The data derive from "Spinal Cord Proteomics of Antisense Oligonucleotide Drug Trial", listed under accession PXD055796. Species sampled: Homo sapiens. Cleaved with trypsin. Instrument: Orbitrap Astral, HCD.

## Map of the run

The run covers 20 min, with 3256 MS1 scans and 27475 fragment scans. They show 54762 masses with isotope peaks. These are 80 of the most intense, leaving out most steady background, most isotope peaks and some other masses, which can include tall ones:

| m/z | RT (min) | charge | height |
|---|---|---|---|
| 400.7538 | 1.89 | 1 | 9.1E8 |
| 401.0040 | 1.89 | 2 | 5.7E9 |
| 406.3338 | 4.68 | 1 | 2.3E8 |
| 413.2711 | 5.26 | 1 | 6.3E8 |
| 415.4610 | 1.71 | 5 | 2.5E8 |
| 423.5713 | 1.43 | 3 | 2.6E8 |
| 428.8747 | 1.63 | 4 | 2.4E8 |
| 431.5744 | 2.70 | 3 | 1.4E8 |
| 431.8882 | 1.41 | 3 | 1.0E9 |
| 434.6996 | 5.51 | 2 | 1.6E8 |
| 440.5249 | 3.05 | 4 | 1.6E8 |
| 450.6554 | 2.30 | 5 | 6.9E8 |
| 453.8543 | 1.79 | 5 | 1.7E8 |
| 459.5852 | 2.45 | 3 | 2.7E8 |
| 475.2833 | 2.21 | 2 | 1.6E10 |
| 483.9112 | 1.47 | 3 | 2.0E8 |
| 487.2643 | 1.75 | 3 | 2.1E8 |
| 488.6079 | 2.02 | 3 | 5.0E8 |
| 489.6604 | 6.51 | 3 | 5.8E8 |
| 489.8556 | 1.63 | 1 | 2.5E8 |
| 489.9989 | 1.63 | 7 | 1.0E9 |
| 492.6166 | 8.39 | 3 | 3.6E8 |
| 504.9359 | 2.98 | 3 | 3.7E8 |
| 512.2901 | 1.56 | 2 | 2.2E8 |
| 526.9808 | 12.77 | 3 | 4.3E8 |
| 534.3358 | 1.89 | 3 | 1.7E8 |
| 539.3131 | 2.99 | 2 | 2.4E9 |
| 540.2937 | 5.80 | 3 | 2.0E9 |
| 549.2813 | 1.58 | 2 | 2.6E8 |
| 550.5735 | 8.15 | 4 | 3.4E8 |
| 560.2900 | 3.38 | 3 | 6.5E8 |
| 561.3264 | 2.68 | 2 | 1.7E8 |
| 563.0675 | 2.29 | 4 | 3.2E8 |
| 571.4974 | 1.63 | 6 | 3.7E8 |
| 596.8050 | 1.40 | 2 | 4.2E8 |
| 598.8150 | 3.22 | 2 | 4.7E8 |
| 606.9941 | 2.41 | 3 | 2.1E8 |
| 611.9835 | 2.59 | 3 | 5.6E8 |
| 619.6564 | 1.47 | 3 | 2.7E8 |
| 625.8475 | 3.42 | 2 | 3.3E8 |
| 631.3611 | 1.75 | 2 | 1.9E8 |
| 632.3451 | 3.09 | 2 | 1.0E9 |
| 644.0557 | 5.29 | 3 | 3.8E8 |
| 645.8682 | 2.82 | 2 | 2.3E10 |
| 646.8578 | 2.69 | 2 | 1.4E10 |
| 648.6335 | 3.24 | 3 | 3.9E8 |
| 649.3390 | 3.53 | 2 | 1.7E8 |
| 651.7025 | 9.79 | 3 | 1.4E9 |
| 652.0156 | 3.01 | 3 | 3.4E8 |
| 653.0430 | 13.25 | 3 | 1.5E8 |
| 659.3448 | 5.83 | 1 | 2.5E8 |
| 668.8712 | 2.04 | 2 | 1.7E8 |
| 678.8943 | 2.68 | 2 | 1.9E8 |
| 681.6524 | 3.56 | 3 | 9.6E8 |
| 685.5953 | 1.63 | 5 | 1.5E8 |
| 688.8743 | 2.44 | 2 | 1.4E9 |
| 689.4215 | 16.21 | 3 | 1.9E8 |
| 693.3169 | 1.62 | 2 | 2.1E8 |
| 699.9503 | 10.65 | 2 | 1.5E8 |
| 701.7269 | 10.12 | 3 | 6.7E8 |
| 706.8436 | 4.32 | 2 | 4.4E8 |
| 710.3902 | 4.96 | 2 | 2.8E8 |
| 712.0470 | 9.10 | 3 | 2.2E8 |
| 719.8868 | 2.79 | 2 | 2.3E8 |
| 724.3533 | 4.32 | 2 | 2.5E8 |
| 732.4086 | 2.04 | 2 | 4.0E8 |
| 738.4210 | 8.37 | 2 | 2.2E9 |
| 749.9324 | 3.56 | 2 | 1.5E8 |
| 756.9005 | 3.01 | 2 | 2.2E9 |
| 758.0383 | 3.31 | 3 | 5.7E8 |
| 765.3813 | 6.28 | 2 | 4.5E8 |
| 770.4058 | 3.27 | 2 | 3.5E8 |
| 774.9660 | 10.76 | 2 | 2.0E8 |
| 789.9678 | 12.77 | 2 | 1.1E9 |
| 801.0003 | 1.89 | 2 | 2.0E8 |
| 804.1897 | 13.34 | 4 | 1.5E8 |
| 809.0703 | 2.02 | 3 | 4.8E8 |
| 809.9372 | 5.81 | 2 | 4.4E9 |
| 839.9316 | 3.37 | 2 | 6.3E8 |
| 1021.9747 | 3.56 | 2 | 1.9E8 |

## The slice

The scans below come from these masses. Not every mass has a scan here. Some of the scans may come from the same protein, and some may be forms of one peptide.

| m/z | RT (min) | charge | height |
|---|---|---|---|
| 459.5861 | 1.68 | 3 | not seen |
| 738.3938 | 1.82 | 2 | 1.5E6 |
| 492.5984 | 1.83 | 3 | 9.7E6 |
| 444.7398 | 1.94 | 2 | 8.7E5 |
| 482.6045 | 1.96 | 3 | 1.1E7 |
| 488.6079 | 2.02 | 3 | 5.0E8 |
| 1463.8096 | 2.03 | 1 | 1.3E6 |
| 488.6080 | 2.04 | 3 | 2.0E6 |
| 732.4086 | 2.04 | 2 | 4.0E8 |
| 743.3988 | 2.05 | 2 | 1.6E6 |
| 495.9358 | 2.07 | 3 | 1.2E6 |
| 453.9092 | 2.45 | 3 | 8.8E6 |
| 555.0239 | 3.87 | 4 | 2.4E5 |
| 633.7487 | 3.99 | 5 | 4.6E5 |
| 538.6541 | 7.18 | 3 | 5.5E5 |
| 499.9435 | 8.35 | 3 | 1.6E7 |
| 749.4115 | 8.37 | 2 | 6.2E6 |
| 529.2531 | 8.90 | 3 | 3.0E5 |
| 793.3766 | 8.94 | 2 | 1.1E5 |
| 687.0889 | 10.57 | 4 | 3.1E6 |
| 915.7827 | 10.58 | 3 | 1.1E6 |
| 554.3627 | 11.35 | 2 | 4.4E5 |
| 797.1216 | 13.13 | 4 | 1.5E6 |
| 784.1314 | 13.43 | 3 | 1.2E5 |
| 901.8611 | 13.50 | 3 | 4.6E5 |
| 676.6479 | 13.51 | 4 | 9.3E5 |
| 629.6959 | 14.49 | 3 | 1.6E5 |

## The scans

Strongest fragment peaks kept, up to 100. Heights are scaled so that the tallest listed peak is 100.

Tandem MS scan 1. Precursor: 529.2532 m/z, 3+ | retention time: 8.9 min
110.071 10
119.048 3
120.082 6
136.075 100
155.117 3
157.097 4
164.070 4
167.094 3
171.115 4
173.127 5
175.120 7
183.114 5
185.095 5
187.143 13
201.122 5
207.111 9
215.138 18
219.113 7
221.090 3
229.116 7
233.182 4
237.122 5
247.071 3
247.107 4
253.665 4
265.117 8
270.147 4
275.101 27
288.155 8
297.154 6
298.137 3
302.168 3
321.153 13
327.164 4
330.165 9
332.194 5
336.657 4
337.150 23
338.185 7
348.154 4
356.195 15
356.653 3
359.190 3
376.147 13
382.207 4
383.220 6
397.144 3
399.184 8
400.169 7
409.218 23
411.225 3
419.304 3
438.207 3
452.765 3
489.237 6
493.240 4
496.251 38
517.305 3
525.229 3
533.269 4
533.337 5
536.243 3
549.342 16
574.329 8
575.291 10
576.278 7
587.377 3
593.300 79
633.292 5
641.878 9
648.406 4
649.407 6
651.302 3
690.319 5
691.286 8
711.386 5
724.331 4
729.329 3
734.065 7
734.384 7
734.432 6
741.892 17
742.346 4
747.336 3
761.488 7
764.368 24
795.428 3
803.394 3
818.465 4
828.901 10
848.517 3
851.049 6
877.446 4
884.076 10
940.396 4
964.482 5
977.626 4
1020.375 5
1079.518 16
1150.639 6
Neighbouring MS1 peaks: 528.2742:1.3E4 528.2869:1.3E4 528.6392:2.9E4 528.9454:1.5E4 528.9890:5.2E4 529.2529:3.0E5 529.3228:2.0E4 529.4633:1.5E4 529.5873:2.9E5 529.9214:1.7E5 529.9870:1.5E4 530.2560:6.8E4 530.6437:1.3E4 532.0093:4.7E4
Putative IDs:
- [Acetyl]-SYTLDSLGNPSAYR	99%
Peak annotations: 136.075 imm(Y); 173.127 int(SL-CO); 175.120 y1; 183.114 int(SL-H2O); 187.143 int(TL-CO); 201.122 int(SL); 215.138 int(TL); 229.116 int(LD); 265.117 a2; 275.101 b2-H2O; 288.155 y5-H2O++; 297.154 y5++; 321.153 y2-NH3; 330.165 int(TLD); 338.185 y2; 376.147 b3-H2O; 382.207 int(LGNP); 409.218 y3; 489.237 b4-H2O; 496.251 y4; 575.291 y5-H2O; 576.278 y5-NH3; 593.300 y5; 690.319 y6-NH3; 691.286 b6-H2O; 747.336 y7-NH3; 764.368 y7; 877.446 y8; 964.482 y9; 1079.518 y10
Apparently also in the isolation window: [TMTpro]-LMVLIHGSGVVR, charge 3, m/z 528.99; its peaks: 517.305 y5; 549.342 b2; 574.329 y6; 648.406 b3; 711.386 y7; 761.488 b4

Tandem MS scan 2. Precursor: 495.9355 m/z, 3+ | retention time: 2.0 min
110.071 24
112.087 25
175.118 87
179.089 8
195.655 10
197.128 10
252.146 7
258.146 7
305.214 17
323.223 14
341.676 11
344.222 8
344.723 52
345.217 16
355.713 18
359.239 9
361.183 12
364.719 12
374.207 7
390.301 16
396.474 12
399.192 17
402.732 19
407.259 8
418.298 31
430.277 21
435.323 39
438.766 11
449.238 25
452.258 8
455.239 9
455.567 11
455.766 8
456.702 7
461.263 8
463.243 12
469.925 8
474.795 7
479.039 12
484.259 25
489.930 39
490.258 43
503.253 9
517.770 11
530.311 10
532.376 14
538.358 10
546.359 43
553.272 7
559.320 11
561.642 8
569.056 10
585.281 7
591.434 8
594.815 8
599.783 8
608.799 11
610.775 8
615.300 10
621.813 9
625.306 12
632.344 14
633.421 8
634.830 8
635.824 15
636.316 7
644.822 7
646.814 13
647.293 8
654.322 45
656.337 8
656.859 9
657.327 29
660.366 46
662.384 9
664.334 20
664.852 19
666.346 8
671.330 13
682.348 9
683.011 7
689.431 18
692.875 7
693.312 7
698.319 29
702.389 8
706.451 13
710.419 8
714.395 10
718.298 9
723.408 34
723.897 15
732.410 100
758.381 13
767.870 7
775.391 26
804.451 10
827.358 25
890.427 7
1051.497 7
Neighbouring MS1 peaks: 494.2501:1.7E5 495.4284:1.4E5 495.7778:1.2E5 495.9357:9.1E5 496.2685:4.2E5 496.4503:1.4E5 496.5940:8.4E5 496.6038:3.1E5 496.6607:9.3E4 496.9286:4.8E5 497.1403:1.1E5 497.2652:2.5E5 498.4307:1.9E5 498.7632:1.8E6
Putative IDs:
- [TMTpro]-LRDDTEAAIR and a sodium ion in place of a proton (+21.982 Da), position not fixed by the fragments	90%
Peak annotations: 112.087 imm(R-NH3); 175.118 y1; 305.214 intact tag; 341.676 y6++; 345.217 b3++; 359.239 y3; 390.301 a1; 399.192 y7++; 402.732 b4++; 418.298 b1; 430.277 y4; 456.702 y8++; 489.930 prec-H2O+++; 490.258 prec-NH3+++; 656.337 b9++; 664.334 y6-H2O; 682.348 y6; 689.431 b3; 804.451 b4

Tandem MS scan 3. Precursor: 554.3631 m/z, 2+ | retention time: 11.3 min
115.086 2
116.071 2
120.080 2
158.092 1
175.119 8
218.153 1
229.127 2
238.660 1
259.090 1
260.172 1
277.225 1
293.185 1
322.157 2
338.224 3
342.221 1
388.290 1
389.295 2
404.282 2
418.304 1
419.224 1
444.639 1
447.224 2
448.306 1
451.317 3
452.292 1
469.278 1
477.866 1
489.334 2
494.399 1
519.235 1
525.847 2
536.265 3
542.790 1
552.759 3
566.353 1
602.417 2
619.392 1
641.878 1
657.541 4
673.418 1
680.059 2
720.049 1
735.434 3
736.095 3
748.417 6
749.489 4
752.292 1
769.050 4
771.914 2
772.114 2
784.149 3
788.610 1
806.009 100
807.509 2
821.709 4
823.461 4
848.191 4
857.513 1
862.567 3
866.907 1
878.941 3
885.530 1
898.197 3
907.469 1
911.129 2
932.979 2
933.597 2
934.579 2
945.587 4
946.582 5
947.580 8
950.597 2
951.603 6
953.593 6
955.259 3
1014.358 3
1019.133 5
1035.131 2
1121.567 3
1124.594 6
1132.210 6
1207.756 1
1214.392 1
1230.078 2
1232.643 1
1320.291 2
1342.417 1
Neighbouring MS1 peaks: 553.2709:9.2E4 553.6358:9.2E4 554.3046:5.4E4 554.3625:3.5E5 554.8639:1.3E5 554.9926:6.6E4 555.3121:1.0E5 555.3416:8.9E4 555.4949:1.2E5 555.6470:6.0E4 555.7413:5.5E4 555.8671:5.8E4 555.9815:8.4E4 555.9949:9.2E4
Putative IDs:
- [TMTpro]-LALFLAR	90%
Peak annotations: 120.080 imm(F); 158.092 y1-NH3; 175.119 y1; 229.127 y2-NH3; 418.304 b1; 489.334 b2; 602.417 b3; 619.392 y5; 749.489 b4; 862.567 b5; 933.597 b6

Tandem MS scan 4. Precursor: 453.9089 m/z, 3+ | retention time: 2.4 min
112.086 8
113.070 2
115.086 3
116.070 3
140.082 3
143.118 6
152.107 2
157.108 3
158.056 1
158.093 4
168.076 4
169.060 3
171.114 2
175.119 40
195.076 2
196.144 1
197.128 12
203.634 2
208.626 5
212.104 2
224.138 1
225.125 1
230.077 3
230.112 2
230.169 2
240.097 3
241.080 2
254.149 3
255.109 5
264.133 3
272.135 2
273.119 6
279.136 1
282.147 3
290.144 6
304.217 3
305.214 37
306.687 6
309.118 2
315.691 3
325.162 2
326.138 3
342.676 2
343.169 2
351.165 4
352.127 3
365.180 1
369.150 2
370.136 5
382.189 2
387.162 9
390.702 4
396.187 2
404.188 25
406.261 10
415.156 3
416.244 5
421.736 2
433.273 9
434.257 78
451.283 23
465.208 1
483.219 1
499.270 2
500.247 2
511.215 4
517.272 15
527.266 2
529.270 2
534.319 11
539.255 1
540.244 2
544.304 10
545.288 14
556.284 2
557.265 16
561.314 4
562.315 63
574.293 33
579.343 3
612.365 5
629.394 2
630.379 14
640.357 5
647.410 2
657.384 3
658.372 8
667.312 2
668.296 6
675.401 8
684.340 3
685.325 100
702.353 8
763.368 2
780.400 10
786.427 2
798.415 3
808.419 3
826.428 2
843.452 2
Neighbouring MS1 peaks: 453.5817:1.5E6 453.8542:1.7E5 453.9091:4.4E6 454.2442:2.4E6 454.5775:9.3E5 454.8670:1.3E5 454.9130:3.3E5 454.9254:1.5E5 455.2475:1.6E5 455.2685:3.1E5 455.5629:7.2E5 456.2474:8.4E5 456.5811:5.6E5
Putative IDs:
- [TMTpro]-EQLQ[Ammonia-loss]GLNDR	70%
- something unlisted	30%
Peak annotations: 112.086 imm(R-NH3); 143.118 int(GL-CO); 157.108 y1-H2O; 158.093 y1-NH3; 169.060 int(Q[Ammonia-loss]G); 171.114 int(GL); 175.119 y1; 197.128 int(LQ[Ammonia-loss]-CO); 225.125 int(LQ[Ammonia-loss]); 230.077 int(ND); 272.135 y2-H2O; 273.119 y2-NH3; 279.136 y5-NH3++; 282.147 int(LQ[Ammonia-loss]G); 290.144 y2; 305.214 intact tag; 343.169 y6++; 387.162 y3-NH3; 390.702 y7-H2O++; 396.187 int(Q[Ammonia-loss]GLN); 404.188 y3; 406.261 a1; 434.257 b1; 500.247 y4-NH3; 517.272 y4; 534.319 a2; 544.304 b2-H2O; 545.288 b2-NH3; 556.284 y5-H2O; 557.265 y5-NH3; 562.315 b2; 574.293 y5; 647.410 a3; 657.384 b3-H2O; 658.372 b3-NH3; 667.312 y6-H2O; 668.296 y6-NH3; 675.401 b3; 685.325 y6; 780.400 y7-H2O; 786.427 b4; 798.415 y7; 826.428 b5-NH3; 843.452 b5

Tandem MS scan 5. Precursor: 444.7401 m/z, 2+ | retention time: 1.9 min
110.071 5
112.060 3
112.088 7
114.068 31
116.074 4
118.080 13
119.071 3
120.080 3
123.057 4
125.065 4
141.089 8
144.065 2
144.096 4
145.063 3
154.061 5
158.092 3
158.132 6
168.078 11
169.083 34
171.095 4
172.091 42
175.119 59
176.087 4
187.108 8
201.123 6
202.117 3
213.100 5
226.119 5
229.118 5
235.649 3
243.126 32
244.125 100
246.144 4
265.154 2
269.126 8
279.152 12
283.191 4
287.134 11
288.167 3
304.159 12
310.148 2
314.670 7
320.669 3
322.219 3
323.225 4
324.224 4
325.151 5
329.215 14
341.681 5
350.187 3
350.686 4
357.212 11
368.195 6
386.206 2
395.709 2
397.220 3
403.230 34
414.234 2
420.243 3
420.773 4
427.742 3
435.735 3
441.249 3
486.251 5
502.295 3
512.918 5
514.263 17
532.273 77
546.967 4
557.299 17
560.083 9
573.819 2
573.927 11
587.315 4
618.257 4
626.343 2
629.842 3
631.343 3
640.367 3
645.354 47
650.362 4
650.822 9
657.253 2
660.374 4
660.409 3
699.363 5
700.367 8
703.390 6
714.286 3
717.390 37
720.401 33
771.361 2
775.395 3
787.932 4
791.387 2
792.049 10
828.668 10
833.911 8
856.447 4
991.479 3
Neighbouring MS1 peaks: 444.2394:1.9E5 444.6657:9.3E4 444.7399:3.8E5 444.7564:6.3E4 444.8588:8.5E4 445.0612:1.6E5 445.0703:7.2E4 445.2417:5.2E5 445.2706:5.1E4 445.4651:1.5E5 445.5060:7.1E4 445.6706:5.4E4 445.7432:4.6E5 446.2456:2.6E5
Putative IDs:
- SVGIEVER	98%
Peak annotations: 112.088 imm(R-NH3); 158.092 y1-NH3; 175.119 y1; 187.108 b2; 201.123 int(EV-CO); 226.119 b3-H2O; 229.118 int(EV); 244.125 b3; 287.134 y2-NH3; 304.159 y2; 314.670 y5-NH3++; 329.215 a4; 357.212 b4; 386.206 y3-NH3; 403.230 y3; 435.735 prec-H2O++; 486.251 b5; 514.263 y4-H2O; 532.273 y4; 645.354 y5

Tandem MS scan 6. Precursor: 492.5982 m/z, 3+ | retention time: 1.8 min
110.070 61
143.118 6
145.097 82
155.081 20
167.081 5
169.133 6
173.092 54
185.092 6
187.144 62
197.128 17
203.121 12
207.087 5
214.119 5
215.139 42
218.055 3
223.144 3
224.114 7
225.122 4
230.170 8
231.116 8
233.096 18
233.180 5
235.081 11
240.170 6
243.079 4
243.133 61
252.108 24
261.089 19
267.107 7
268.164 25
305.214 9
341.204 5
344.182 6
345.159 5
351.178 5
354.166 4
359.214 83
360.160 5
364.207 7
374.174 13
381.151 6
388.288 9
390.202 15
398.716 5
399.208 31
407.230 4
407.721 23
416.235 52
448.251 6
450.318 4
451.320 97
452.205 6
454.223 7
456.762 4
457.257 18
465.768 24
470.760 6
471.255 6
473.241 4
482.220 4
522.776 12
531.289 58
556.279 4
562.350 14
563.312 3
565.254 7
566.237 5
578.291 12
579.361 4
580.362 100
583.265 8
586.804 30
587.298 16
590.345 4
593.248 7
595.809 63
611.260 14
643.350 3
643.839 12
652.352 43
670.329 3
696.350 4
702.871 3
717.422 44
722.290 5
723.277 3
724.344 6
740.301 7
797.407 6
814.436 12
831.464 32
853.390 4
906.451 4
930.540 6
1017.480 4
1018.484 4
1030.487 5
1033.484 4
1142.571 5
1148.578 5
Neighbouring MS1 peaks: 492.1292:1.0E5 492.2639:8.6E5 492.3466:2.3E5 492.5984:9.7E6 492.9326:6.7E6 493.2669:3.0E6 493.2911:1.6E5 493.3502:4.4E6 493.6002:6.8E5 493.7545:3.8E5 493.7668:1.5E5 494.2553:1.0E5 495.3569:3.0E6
Putative IDs:
- ATLEMVNHEK[TMTpro]	99%
Peak annotations: 110.070 imm(H); 145.097 a2; 155.081 b2-H2O; 173.092 b2; 187.144 int(TL-CO); 197.128 int(TL-H2O); 203.121 int(MV-CO); 214.119 int(VN); 215.139 int(TL); 224.114 int(NH-CO); 225.122 int(LE-H2O); 231.116 int(MV); 233.096 int(EM-CO); 243.079 int(EM-H2O); 243.133 int(LE); 252.108 int(NH); 261.089 int(EM); 267.107 int(HE); 268.164 b3-H2O; 305.214 intact tag; 344.182 int(TLE); 345.159 int(MVN); 351.178 int(VNH); 359.214 y3++; 360.160 int(EMV); 374.174 int(LEM); 381.151 int(NHE); 407.230 y4-H2O++; 407.721 y4-NH3++; 416.235 y4++; 451.320 y1; 456.762 y5-H2O++; 457.257 y5-NH3++; 465.768 y5++; 473.241 int(LEMV); 482.220 int(MVNH); 522.776 y6-NH3++; 531.289 y6++; 562.350 y2-H2O; 580.362 y2; 586.804 y7-H2O++; 587.298 y7-NH3++; 595.809 y7++; 643.350 y8-H2O++; 643.839 y8-NH3++; 652.352 y8++; 702.871 y9++; 717.422 y3; 814.436 y4-NH3; 831.464 y4

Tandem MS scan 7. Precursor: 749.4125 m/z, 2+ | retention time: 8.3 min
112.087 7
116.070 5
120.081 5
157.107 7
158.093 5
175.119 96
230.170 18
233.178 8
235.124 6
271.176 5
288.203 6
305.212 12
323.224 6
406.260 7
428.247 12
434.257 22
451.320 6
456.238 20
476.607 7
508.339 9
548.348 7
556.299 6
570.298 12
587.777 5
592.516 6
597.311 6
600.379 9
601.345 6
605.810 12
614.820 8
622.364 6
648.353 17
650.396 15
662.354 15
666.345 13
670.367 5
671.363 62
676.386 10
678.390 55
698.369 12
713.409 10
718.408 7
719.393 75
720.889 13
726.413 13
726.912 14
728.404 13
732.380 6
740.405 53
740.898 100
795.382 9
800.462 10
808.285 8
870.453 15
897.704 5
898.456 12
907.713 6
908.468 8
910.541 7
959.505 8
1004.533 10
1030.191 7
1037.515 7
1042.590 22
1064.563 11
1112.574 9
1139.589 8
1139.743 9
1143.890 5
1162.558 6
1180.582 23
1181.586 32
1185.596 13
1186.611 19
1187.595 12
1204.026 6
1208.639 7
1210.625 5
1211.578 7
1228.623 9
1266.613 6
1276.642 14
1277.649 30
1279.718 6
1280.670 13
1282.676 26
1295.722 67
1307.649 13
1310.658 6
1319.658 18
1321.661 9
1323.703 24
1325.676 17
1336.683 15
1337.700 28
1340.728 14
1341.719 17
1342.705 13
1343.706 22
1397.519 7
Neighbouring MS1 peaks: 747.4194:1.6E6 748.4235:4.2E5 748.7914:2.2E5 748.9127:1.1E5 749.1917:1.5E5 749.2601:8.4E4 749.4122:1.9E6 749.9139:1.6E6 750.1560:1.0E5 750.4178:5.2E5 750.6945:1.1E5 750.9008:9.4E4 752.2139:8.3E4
Putative IDs:
- [TMTpro]-EIEAEIQALR + a sodium ion in place of a proton (+21.982 Da) (site open)	90%
Peak annotations: 112.087 imm(R-NH3); 157.107 y1-H2O; 158.093 y1-NH3; 175.119 y1; 271.176 y2-NH3; 288.203 y2; 305.212 intact tag; 428.247 a1; 456.238 b1; 600.379 y5; 670.367 a3; 698.369 b3; 740.405 prec-H2O++; 740.898 prec-NH3++; 800.462 y7; 870.453 a5; 898.456 b5; 1042.590 y9; 1139.589 b7; 1210.625 b8; 1323.703 b9

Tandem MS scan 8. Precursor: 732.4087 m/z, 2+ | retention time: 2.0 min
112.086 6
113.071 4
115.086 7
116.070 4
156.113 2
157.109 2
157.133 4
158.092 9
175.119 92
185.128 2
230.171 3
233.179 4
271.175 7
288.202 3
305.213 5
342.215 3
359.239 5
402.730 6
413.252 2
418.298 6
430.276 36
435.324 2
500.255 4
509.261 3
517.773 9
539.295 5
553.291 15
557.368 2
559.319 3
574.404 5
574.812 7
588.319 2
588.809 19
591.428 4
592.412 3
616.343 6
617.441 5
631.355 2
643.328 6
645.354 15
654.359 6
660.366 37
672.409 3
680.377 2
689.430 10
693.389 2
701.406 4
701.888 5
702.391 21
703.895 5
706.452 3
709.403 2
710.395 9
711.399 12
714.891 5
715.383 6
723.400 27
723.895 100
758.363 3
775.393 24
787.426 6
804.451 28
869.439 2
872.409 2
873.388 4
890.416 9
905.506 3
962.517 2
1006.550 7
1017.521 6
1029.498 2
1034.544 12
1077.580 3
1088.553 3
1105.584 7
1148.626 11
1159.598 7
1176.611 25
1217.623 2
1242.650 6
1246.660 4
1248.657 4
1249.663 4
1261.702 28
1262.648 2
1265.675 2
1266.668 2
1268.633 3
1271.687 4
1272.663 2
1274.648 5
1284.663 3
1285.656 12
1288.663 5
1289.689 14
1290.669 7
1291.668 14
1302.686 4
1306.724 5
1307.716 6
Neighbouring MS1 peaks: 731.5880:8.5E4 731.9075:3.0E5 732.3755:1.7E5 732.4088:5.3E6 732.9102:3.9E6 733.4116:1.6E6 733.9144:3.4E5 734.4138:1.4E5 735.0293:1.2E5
Compared with scan 2, this peptide measures about 21.98 Da lighter. The peaks in common include scan 2's b1, b3, b4, y1, y3 and y4. Shifted by that mass, divided by the ion's charge: scan 2's b9++ to 645.354, y6 to 660.366.
Putative IDs:
- [TMTpro]-LRDDTEAAIR	99%
Peak annotations: 112.086 imm(R-NH3); 157.109 y1-H2O; 157.133 int(AI-CO); 158.092 y1-NH3; 175.119 y1; 185.128 int(AI); 271.175 y2-NH3; 288.202 y2; 305.213 intact tag; 342.215 y3-NH3; 359.239 y3; 413.252 y4-NH3; 418.298 b1; 430.276 y4; 509.261 b6-NH3++; 517.773 b6++; 553.291 b7++; 557.368 b2-NH3; 559.319 y5; 574.404 b2; 588.809 b8++; 645.354 b9++; 660.366 y6; 672.409 b3-NH3; 689.430 b3; 723.400 prec-H2O++; 723.895 prec-NH3++; 758.363 y7-NH3; 775.393 y7; 787.426 b4-NH3; 804.451 b4; 872.409 y8-H2O; 873.388 y8-NH3; 890.416 y8; 905.506 b5; 1006.550 a6; 1017.521 b6-NH3; 1029.498 y9-NH3; 1034.544 b6; 1077.580 a7; 1088.553 b7-NH3; 1105.584 b7; 1148.626 a8; 1159.598 b8-NH3; 1176.611 b8; 1261.702 a9; 1271.687 b9-H2O; 1272.663 b9-NH3; 1289.689 b9

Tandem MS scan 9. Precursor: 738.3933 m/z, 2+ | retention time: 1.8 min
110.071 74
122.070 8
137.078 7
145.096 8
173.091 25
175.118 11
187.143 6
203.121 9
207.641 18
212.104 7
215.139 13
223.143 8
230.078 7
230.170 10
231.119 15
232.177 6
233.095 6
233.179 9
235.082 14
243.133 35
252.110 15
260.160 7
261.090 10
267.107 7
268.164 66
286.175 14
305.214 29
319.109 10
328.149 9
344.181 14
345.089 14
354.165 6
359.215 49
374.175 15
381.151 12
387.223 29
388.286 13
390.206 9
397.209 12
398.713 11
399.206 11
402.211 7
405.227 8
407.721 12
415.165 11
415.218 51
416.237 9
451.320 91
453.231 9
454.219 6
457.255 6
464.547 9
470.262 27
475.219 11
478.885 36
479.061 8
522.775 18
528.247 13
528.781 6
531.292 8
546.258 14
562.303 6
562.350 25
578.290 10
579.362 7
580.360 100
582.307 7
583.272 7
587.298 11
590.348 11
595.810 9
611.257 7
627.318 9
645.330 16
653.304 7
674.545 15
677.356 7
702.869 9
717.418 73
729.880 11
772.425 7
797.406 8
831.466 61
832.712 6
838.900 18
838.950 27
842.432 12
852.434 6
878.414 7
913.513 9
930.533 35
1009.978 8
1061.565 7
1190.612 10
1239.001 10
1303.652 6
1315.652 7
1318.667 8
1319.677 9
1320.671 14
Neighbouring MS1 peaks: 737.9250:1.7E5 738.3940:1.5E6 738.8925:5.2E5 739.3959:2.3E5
Same neutral mass as scan 6, in a different charge state and at about the same time. Recurring here: that scan's b2, y1, y2, y3, y4, y6++, y7++ and y9++.
Putative IDs:
- ATLEMVNHEK[TMTpro]	99%
Peak annotations: 110.071 imm(H); 145.096 a2; 173.091 b2; 187.143 int(TL-CO); 215.139 int(TL); 233.095 int(EM-CO); 243.133 int(LE); 252.110 int(NH); 261.090 int(EM); 267.107 int(HE); 268.164 b3-H2O; 286.175 b3; 305.214 intact tag; 344.181 int(TLE); 374.175 int(LEM); 381.151 int(NHE); 387.223 a4; 397.209 b4-H2O; 415.218 b4; 451.320 y1; 457.255 y5-NH3++; 475.219 int(TLEM); 522.775 y6-NH3++; 528.247 b5-H2O; 531.292 y6++; 546.258 b5; 562.350 y2-H2O; 580.360 y2; 587.298 y7-NH3++; 595.810 y7++; 627.318 b6-H2O; 645.330 b6; 702.869 y9++; 717.418 y3; 729.880 prec-NH3++; 831.466 y4; 878.414 b8-H2O; 913.513 y5-NH3; 930.533 y5; 1061.565 y6; 1190.612 y7

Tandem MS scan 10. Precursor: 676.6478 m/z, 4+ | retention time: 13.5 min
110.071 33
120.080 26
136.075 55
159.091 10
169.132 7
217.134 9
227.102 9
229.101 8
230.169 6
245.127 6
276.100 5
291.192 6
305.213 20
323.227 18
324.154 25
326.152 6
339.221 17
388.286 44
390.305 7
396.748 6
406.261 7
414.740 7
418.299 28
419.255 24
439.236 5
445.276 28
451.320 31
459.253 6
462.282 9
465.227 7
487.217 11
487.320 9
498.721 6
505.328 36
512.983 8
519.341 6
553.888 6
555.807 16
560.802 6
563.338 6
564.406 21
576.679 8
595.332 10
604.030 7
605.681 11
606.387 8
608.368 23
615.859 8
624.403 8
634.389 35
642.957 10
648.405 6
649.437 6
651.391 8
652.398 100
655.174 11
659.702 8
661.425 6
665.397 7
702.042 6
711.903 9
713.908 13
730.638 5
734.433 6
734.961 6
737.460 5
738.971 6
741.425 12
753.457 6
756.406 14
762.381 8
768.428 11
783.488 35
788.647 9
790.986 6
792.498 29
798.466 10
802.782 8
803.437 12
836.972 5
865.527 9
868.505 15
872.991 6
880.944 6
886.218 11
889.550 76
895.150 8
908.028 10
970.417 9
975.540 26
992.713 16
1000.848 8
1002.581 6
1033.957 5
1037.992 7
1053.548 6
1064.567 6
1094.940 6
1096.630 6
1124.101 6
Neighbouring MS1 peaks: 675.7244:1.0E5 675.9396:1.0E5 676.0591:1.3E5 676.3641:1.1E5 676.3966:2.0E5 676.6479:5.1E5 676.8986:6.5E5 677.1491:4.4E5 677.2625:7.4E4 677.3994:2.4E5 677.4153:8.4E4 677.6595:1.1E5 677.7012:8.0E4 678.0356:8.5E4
Putative IDs:
- [TMTpro]-ISFPPEYPFK[TMTpro]PPMIK[TMTpro]	99%
Peak annotations: 120.080 imm(F); 136.075 imm(Y); 217.134 int(FP-CO); 227.102 int(PE); 229.101 int(PM); 245.127 int(FP); 305.213 intact tag; 324.154 int(PPE); 326.152 int(PPM); 390.305 a1; 396.748 y4++; 418.299 b1; 439.236 int(PPMI); 445.276 y5++; 451.320 y1; 487.217 int(PPEY); 487.320 b2-H2O; 505.328 b2; 564.406 y2; 624.403 a3; 634.389 b3-H2O; 652.398 b3; 661.425 y6++; 734.961 y7++; 783.488 y8++; 792.498 y4; 889.550 y5; 908.028 b10++; 975.540 b6; 1002.581 int(PFK[TMTpro]PPM)

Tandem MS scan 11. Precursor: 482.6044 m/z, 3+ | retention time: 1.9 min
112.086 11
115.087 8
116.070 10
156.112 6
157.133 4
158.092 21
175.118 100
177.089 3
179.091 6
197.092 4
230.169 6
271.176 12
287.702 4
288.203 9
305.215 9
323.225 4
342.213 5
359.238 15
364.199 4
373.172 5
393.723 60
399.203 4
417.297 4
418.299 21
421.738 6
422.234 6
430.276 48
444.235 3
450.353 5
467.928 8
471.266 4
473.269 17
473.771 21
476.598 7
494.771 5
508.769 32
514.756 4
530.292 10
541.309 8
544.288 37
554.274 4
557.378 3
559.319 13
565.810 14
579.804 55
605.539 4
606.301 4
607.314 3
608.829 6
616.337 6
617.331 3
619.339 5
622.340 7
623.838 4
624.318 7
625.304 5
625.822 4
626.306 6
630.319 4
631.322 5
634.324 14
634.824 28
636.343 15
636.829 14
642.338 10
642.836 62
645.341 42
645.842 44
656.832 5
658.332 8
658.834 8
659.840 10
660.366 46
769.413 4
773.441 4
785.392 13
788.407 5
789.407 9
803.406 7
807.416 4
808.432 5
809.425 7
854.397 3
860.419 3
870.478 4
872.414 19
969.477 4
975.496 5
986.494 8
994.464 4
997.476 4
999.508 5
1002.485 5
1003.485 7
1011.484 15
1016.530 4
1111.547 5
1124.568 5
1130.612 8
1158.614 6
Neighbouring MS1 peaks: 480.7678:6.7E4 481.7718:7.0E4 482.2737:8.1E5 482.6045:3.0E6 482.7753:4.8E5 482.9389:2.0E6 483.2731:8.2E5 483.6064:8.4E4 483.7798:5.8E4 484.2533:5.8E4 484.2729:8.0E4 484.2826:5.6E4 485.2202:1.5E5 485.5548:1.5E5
Putative IDs:
- [TMTpro]-LRD[Dehydrated]DTEAAIR	45%
- [TMTpro]-LRDD[Dehydrated]TEAAIR	45%
The doubt is over which residue is modified.
Peak annotations under the best match: 112.086 imm(R-NH3); 158.092 y1-NH3; 175.118 y1; 271.176 y2-NH3; 287.702 b2++; 288.203 y2; 305.215 intact tag; 342.213 y3-NH3; 359.238 y3; 373.172 int(TEAA); 393.723 b4++; 418.299 b1; 430.276 y4; 476.598 prec-H2O+++; 508.769 b6++; 514.756 y9++; 541.309 y5-H2O; 544.288 b7++; 557.378 b2-NH3; 559.319 y5; 579.804 b8++; 636.343 b9++; 660.366 y6; 769.413 b4-NH3; 854.397 y8-H2O; 872.414 y8; 999.508 b6-NH3; 1011.484 y9-NH3; 1016.530 b6; 1130.612 a8; 1158.614 b8

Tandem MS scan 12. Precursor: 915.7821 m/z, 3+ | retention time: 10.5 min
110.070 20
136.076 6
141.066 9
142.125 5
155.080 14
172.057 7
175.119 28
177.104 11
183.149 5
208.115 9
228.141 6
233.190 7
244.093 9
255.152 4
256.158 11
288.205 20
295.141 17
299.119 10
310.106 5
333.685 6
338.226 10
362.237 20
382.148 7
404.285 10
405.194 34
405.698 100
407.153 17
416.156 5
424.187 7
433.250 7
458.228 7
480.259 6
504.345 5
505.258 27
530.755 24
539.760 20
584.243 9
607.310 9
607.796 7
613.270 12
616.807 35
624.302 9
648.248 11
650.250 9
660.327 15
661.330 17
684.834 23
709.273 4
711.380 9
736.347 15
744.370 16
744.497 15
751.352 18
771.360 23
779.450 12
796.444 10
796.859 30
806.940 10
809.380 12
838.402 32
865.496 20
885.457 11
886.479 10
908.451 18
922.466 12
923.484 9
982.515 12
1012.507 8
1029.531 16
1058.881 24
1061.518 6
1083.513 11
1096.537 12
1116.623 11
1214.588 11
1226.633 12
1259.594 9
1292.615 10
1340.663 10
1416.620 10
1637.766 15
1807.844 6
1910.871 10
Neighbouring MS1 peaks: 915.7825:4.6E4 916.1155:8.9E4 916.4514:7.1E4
Putative IDs:
- [TMTpro]-HN[Deamidated]HDLSSYQDTIQQLENELR	85%
- something unlisted	15%
Peak annotations: 110.070 imm(H); 136.076 imm(Y); 175.119 y1; 288.205 y2; 405.194 b4++; 407.153 int(YQD); 505.258 b6++; 539.760 b7-H2O++; 660.327 y5; 809.380 b4; 922.466 b5; 1012.507 y8-NH3; 1029.531 y8; 1096.537 b7; 1226.633 y10-NH3; 1259.594 b8; 1340.663 y11-H2O

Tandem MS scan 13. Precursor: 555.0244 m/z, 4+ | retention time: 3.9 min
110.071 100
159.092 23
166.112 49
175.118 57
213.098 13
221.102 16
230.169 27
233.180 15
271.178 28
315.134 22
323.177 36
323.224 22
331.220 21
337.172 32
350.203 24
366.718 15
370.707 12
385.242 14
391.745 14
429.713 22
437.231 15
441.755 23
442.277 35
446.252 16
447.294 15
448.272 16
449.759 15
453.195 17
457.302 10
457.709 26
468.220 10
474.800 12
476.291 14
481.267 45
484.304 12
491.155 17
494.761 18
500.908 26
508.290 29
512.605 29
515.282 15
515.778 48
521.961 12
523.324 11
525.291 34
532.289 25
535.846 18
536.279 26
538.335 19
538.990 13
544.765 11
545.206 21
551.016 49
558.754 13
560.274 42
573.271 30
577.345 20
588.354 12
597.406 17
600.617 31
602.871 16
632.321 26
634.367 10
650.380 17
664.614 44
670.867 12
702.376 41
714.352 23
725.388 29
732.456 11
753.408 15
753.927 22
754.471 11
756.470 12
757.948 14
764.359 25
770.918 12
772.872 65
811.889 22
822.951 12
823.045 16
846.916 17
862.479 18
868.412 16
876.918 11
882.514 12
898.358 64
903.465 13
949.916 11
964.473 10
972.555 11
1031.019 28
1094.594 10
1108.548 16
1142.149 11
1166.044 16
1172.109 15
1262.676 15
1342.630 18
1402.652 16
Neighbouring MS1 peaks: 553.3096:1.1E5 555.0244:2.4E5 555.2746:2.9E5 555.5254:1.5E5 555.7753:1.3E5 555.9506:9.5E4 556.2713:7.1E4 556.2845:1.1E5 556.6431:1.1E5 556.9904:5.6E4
Putative IDs:
- [TMTpro]-C[Carbamidomethyl]AHGQEELNEWLDRR	99%
Peak annotations: 110.071 imm(H); 159.092 imm(W); 166.112 y2++; 175.118 y1; 331.220 y2; 337.172 b3++; 429.713 b5++; 508.290 a2; 536.279 b2; 558.754 b7++; 764.359 y12-NH3++; 772.872 y12++; 868.412 y14-NH3++; 876.918 y14++; 1342.630 y10-NH3

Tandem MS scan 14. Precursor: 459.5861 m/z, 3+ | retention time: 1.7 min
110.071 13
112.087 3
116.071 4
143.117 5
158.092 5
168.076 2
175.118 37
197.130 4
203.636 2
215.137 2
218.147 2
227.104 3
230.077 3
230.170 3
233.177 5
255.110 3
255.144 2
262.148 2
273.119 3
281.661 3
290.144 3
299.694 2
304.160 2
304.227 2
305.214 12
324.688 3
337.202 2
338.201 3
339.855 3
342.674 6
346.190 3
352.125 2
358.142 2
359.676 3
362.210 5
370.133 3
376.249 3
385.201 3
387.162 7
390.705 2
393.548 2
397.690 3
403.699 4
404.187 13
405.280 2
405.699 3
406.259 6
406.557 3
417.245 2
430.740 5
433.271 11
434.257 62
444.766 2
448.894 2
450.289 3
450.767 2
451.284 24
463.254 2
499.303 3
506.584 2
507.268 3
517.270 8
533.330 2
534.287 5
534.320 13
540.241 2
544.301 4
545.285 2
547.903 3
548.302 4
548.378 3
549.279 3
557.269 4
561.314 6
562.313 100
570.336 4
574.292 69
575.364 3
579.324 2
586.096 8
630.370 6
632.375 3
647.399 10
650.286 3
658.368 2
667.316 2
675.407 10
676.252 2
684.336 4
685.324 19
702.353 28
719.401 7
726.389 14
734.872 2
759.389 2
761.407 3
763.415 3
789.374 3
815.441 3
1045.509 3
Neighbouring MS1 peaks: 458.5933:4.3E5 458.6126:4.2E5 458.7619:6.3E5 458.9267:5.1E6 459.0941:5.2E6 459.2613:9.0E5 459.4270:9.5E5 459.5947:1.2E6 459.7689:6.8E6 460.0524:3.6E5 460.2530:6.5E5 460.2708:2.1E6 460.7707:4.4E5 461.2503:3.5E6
Putative IDs:
- [TMTpro]-EQLQGLNDR	99%
Peak annotations: 112.087 imm(R-NH3); 158.092 y1-NH3; 175.118 y1; 230.077 int(ND); 273.119 y2-NH3; 290.144 y2; 305.214 intact tag; 342.674 y6-H2O++; 387.162 y3-NH3; 404.187 y3; 406.259 a1; 434.257 b1; 517.270 y4; 534.320 a2; 544.301 b2-H2O; 545.285 b2-NH3; 557.269 y5-NH3; 562.313 b2; 574.292 y5; 647.399 a3; 658.368 b3-NH3; 675.407 b3; 684.336 y6-H2O; 685.324 y6-NH3; 702.353 y6; 815.441 y7

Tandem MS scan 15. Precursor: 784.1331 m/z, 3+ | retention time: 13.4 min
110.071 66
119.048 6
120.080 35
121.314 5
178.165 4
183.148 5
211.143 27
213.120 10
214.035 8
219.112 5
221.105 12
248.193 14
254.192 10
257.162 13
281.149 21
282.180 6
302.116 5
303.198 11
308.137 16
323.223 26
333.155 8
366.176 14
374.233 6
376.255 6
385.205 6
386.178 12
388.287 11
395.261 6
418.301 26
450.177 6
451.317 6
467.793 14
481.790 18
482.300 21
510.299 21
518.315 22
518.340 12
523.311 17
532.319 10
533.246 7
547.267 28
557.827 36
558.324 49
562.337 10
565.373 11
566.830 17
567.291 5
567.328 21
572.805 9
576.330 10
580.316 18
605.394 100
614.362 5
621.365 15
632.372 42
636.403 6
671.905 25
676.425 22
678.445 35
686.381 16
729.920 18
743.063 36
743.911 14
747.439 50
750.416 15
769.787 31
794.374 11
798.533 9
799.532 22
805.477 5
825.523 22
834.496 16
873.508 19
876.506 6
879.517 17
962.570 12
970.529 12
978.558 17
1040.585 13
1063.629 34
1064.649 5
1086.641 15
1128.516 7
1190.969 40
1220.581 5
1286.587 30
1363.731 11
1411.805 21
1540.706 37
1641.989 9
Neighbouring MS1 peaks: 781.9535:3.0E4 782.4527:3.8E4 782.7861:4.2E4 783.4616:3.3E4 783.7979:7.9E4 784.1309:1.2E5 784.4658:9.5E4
Putative IDs:
- [TMTpro]-LFLFHTSLPIAEAPGK[TMTpro] at M+1	99%
Peak annotations: 110.071 imm(H); 120.080 imm(F); 282.180 int(PIA); 303.198 y3++; 385.205 int(IAEA); 386.178 int(FHT); 395.261 int(LPIA); 418.301 b1; 451.317 y1; 481.790 b5++; 523.311 b6-H2O++; 532.319 b6++; 565.373 b2; 566.830 b7-H2O++; 567.328 b7-H2O++ iso1; 605.394 y3; 632.372 b8++; 671.905 b9-H2O++; 676.425 y4; 678.445 b3; 805.477 y5; 825.523 b4; 876.506 y6; 962.570 b5; 1063.629 b6; 1086.641 y8

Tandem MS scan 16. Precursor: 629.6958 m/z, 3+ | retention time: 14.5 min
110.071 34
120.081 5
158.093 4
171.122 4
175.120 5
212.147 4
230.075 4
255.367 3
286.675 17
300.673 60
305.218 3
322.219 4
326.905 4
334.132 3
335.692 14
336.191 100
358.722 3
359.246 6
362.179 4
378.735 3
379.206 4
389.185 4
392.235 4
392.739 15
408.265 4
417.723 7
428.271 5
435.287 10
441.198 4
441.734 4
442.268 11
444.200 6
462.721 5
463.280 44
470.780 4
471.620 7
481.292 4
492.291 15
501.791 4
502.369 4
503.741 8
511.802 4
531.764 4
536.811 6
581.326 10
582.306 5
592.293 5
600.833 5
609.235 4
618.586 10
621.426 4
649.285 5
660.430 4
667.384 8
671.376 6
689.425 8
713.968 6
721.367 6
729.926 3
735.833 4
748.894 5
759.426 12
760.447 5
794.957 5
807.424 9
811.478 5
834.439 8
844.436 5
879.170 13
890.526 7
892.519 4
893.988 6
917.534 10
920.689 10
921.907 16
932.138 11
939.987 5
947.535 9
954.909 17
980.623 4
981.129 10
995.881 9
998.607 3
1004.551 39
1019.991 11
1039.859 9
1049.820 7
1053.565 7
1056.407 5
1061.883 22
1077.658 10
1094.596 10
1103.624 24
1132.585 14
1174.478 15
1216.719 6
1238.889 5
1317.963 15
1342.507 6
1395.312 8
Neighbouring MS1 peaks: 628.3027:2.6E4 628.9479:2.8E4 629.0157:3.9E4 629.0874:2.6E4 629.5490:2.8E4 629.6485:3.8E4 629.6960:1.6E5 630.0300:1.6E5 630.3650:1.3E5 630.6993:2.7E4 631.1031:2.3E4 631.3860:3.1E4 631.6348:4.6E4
Putative IDs:
- [TMTpro]-SAHALVGLLNDLFGR	99%
Peak annotations: 110.071 imm(H); 120.081 imm(F); 158.093 y1-NH3; 175.120 y1; 230.075 int(ND); 300.673 b3++; 336.191 b4++; 362.179 y3-NH3; 379.206 y3; 392.739 b5++; 417.723 y7++; 435.287 a2; 442.268 b6++; 463.280 b2; 470.780 b7++; 492.291 y4; 671.376 b4; 721.367 y6; 834.439 y7; 947.535 y8; 1004.551 y9; 1103.624 y10; 1216.719 y11

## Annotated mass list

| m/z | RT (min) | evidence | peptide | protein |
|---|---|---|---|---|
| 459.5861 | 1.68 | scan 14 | [TMTpro]-EQLQGLNDR | NEFM (or a close relative) |
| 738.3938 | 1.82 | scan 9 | ATLEMVNHEK[TMTpro] | NEFM |
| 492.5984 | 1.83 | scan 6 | ATLEMVNHEK[TMTpro] | NEFM |
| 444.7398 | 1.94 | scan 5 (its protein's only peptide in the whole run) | SVGIEVER | BLTP1 (rests on one peptide) |
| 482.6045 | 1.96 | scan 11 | [TMTpro]-LRD[Dehydrated]DTEAAIR (site uncertain) | NEFM |
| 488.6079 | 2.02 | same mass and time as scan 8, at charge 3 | [TMTpro]-LRDDTEAAIR | NEFM |
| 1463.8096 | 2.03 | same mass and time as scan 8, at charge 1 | [TMTpro]-LRDDTEAAIR | NEFM |
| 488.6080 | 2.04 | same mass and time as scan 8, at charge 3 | [TMTpro]-LRDDTEAAIR | NEFM |
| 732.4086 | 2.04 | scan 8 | [TMTpro]-LRDDTEAAIR | NEFM |
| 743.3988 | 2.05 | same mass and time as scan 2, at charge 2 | [TMTpro]-LRDDTEAAIR + a sodium ion in place of a proton (+21.982 Da) (site open) | NEFM |
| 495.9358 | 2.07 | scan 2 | [TMTpro]-LRDDTEAAIR + a sodium ion in place of a proton (+21.982 Da) (site open) | NEFM |
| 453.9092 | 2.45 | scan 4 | [TMTpro]-EQLQ[Ammonia-loss]GLNDR (uncertain) | NEFM (or a close relative), if the peptide is right |
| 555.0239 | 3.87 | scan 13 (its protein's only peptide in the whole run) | [TMTpro]-C[Carbamidomethyl]AHGQEELNEWLDRR | ZC3H7B (rests on one peptide) |
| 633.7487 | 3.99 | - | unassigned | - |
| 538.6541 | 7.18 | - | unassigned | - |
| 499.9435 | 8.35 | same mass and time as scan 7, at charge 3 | [TMTpro]-EIEAEIQALR plus a sodium ion in place of a proton (+21.982 Da), site not determined | NEFM |
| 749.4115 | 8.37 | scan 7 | [TMTpro]-EIEAEIQALR, carrying a sodium ion in place of a proton (+21.982 Da) at an undetermined site | NEFM |
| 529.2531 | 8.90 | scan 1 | [Acetyl]-SYTLDSLGNPSAYR | NEFM |
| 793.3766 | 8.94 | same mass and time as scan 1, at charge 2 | [Acetyl]-SYTLDSLGNPSAYR | NEFM |
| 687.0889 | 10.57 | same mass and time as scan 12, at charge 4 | [TMTpro]-HN[Deamidated]HDLSSYQDTIQQLENELR | NEFM |
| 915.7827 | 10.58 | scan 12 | [TMTpro]-HN[Deamidated]HDLSSYQDTIQQLENELR | NEFM |
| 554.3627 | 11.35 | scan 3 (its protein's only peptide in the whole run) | [TMTpro]-LALFLAR | ABHD16A (or a close relative) (rests on one peptide) |
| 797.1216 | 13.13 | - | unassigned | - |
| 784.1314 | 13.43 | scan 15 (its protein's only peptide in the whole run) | [TMTpro]-LFLFHTSLPIAEAPGK[TMTpro] at M+1 | SEC24C (rests on one peptide) |
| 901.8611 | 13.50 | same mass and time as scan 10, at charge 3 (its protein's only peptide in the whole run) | [TMTpro]-ISFPPEYPFK[TMTpro]PPMIK[TMTpro] | UBE2L6 (rests on one peptide) |
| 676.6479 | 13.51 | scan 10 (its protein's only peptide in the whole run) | [TMTpro]-ISFPPEYPFK[TMTpro]PPMIK[TMTpro] | UBE2L6 (rests on one peptide) |
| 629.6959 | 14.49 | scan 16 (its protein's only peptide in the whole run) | [TMTpro]-SAHALVGLLNDLFGR | ADCY9 (rests on one peptide) |

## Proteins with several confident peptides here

- Scans 1, 2, 6, 7, 8, 9, 11, 12 and 14: 6 peptides of Neurofilament medium polypeptide (NEFM, P07197). These scans cover residues 2-15, 103-111, 128-137, 159-168, 195-204 and 352-371 of its 916 residues. 1 of the peptides could also come from a close relative. Scan 4 may belong here too.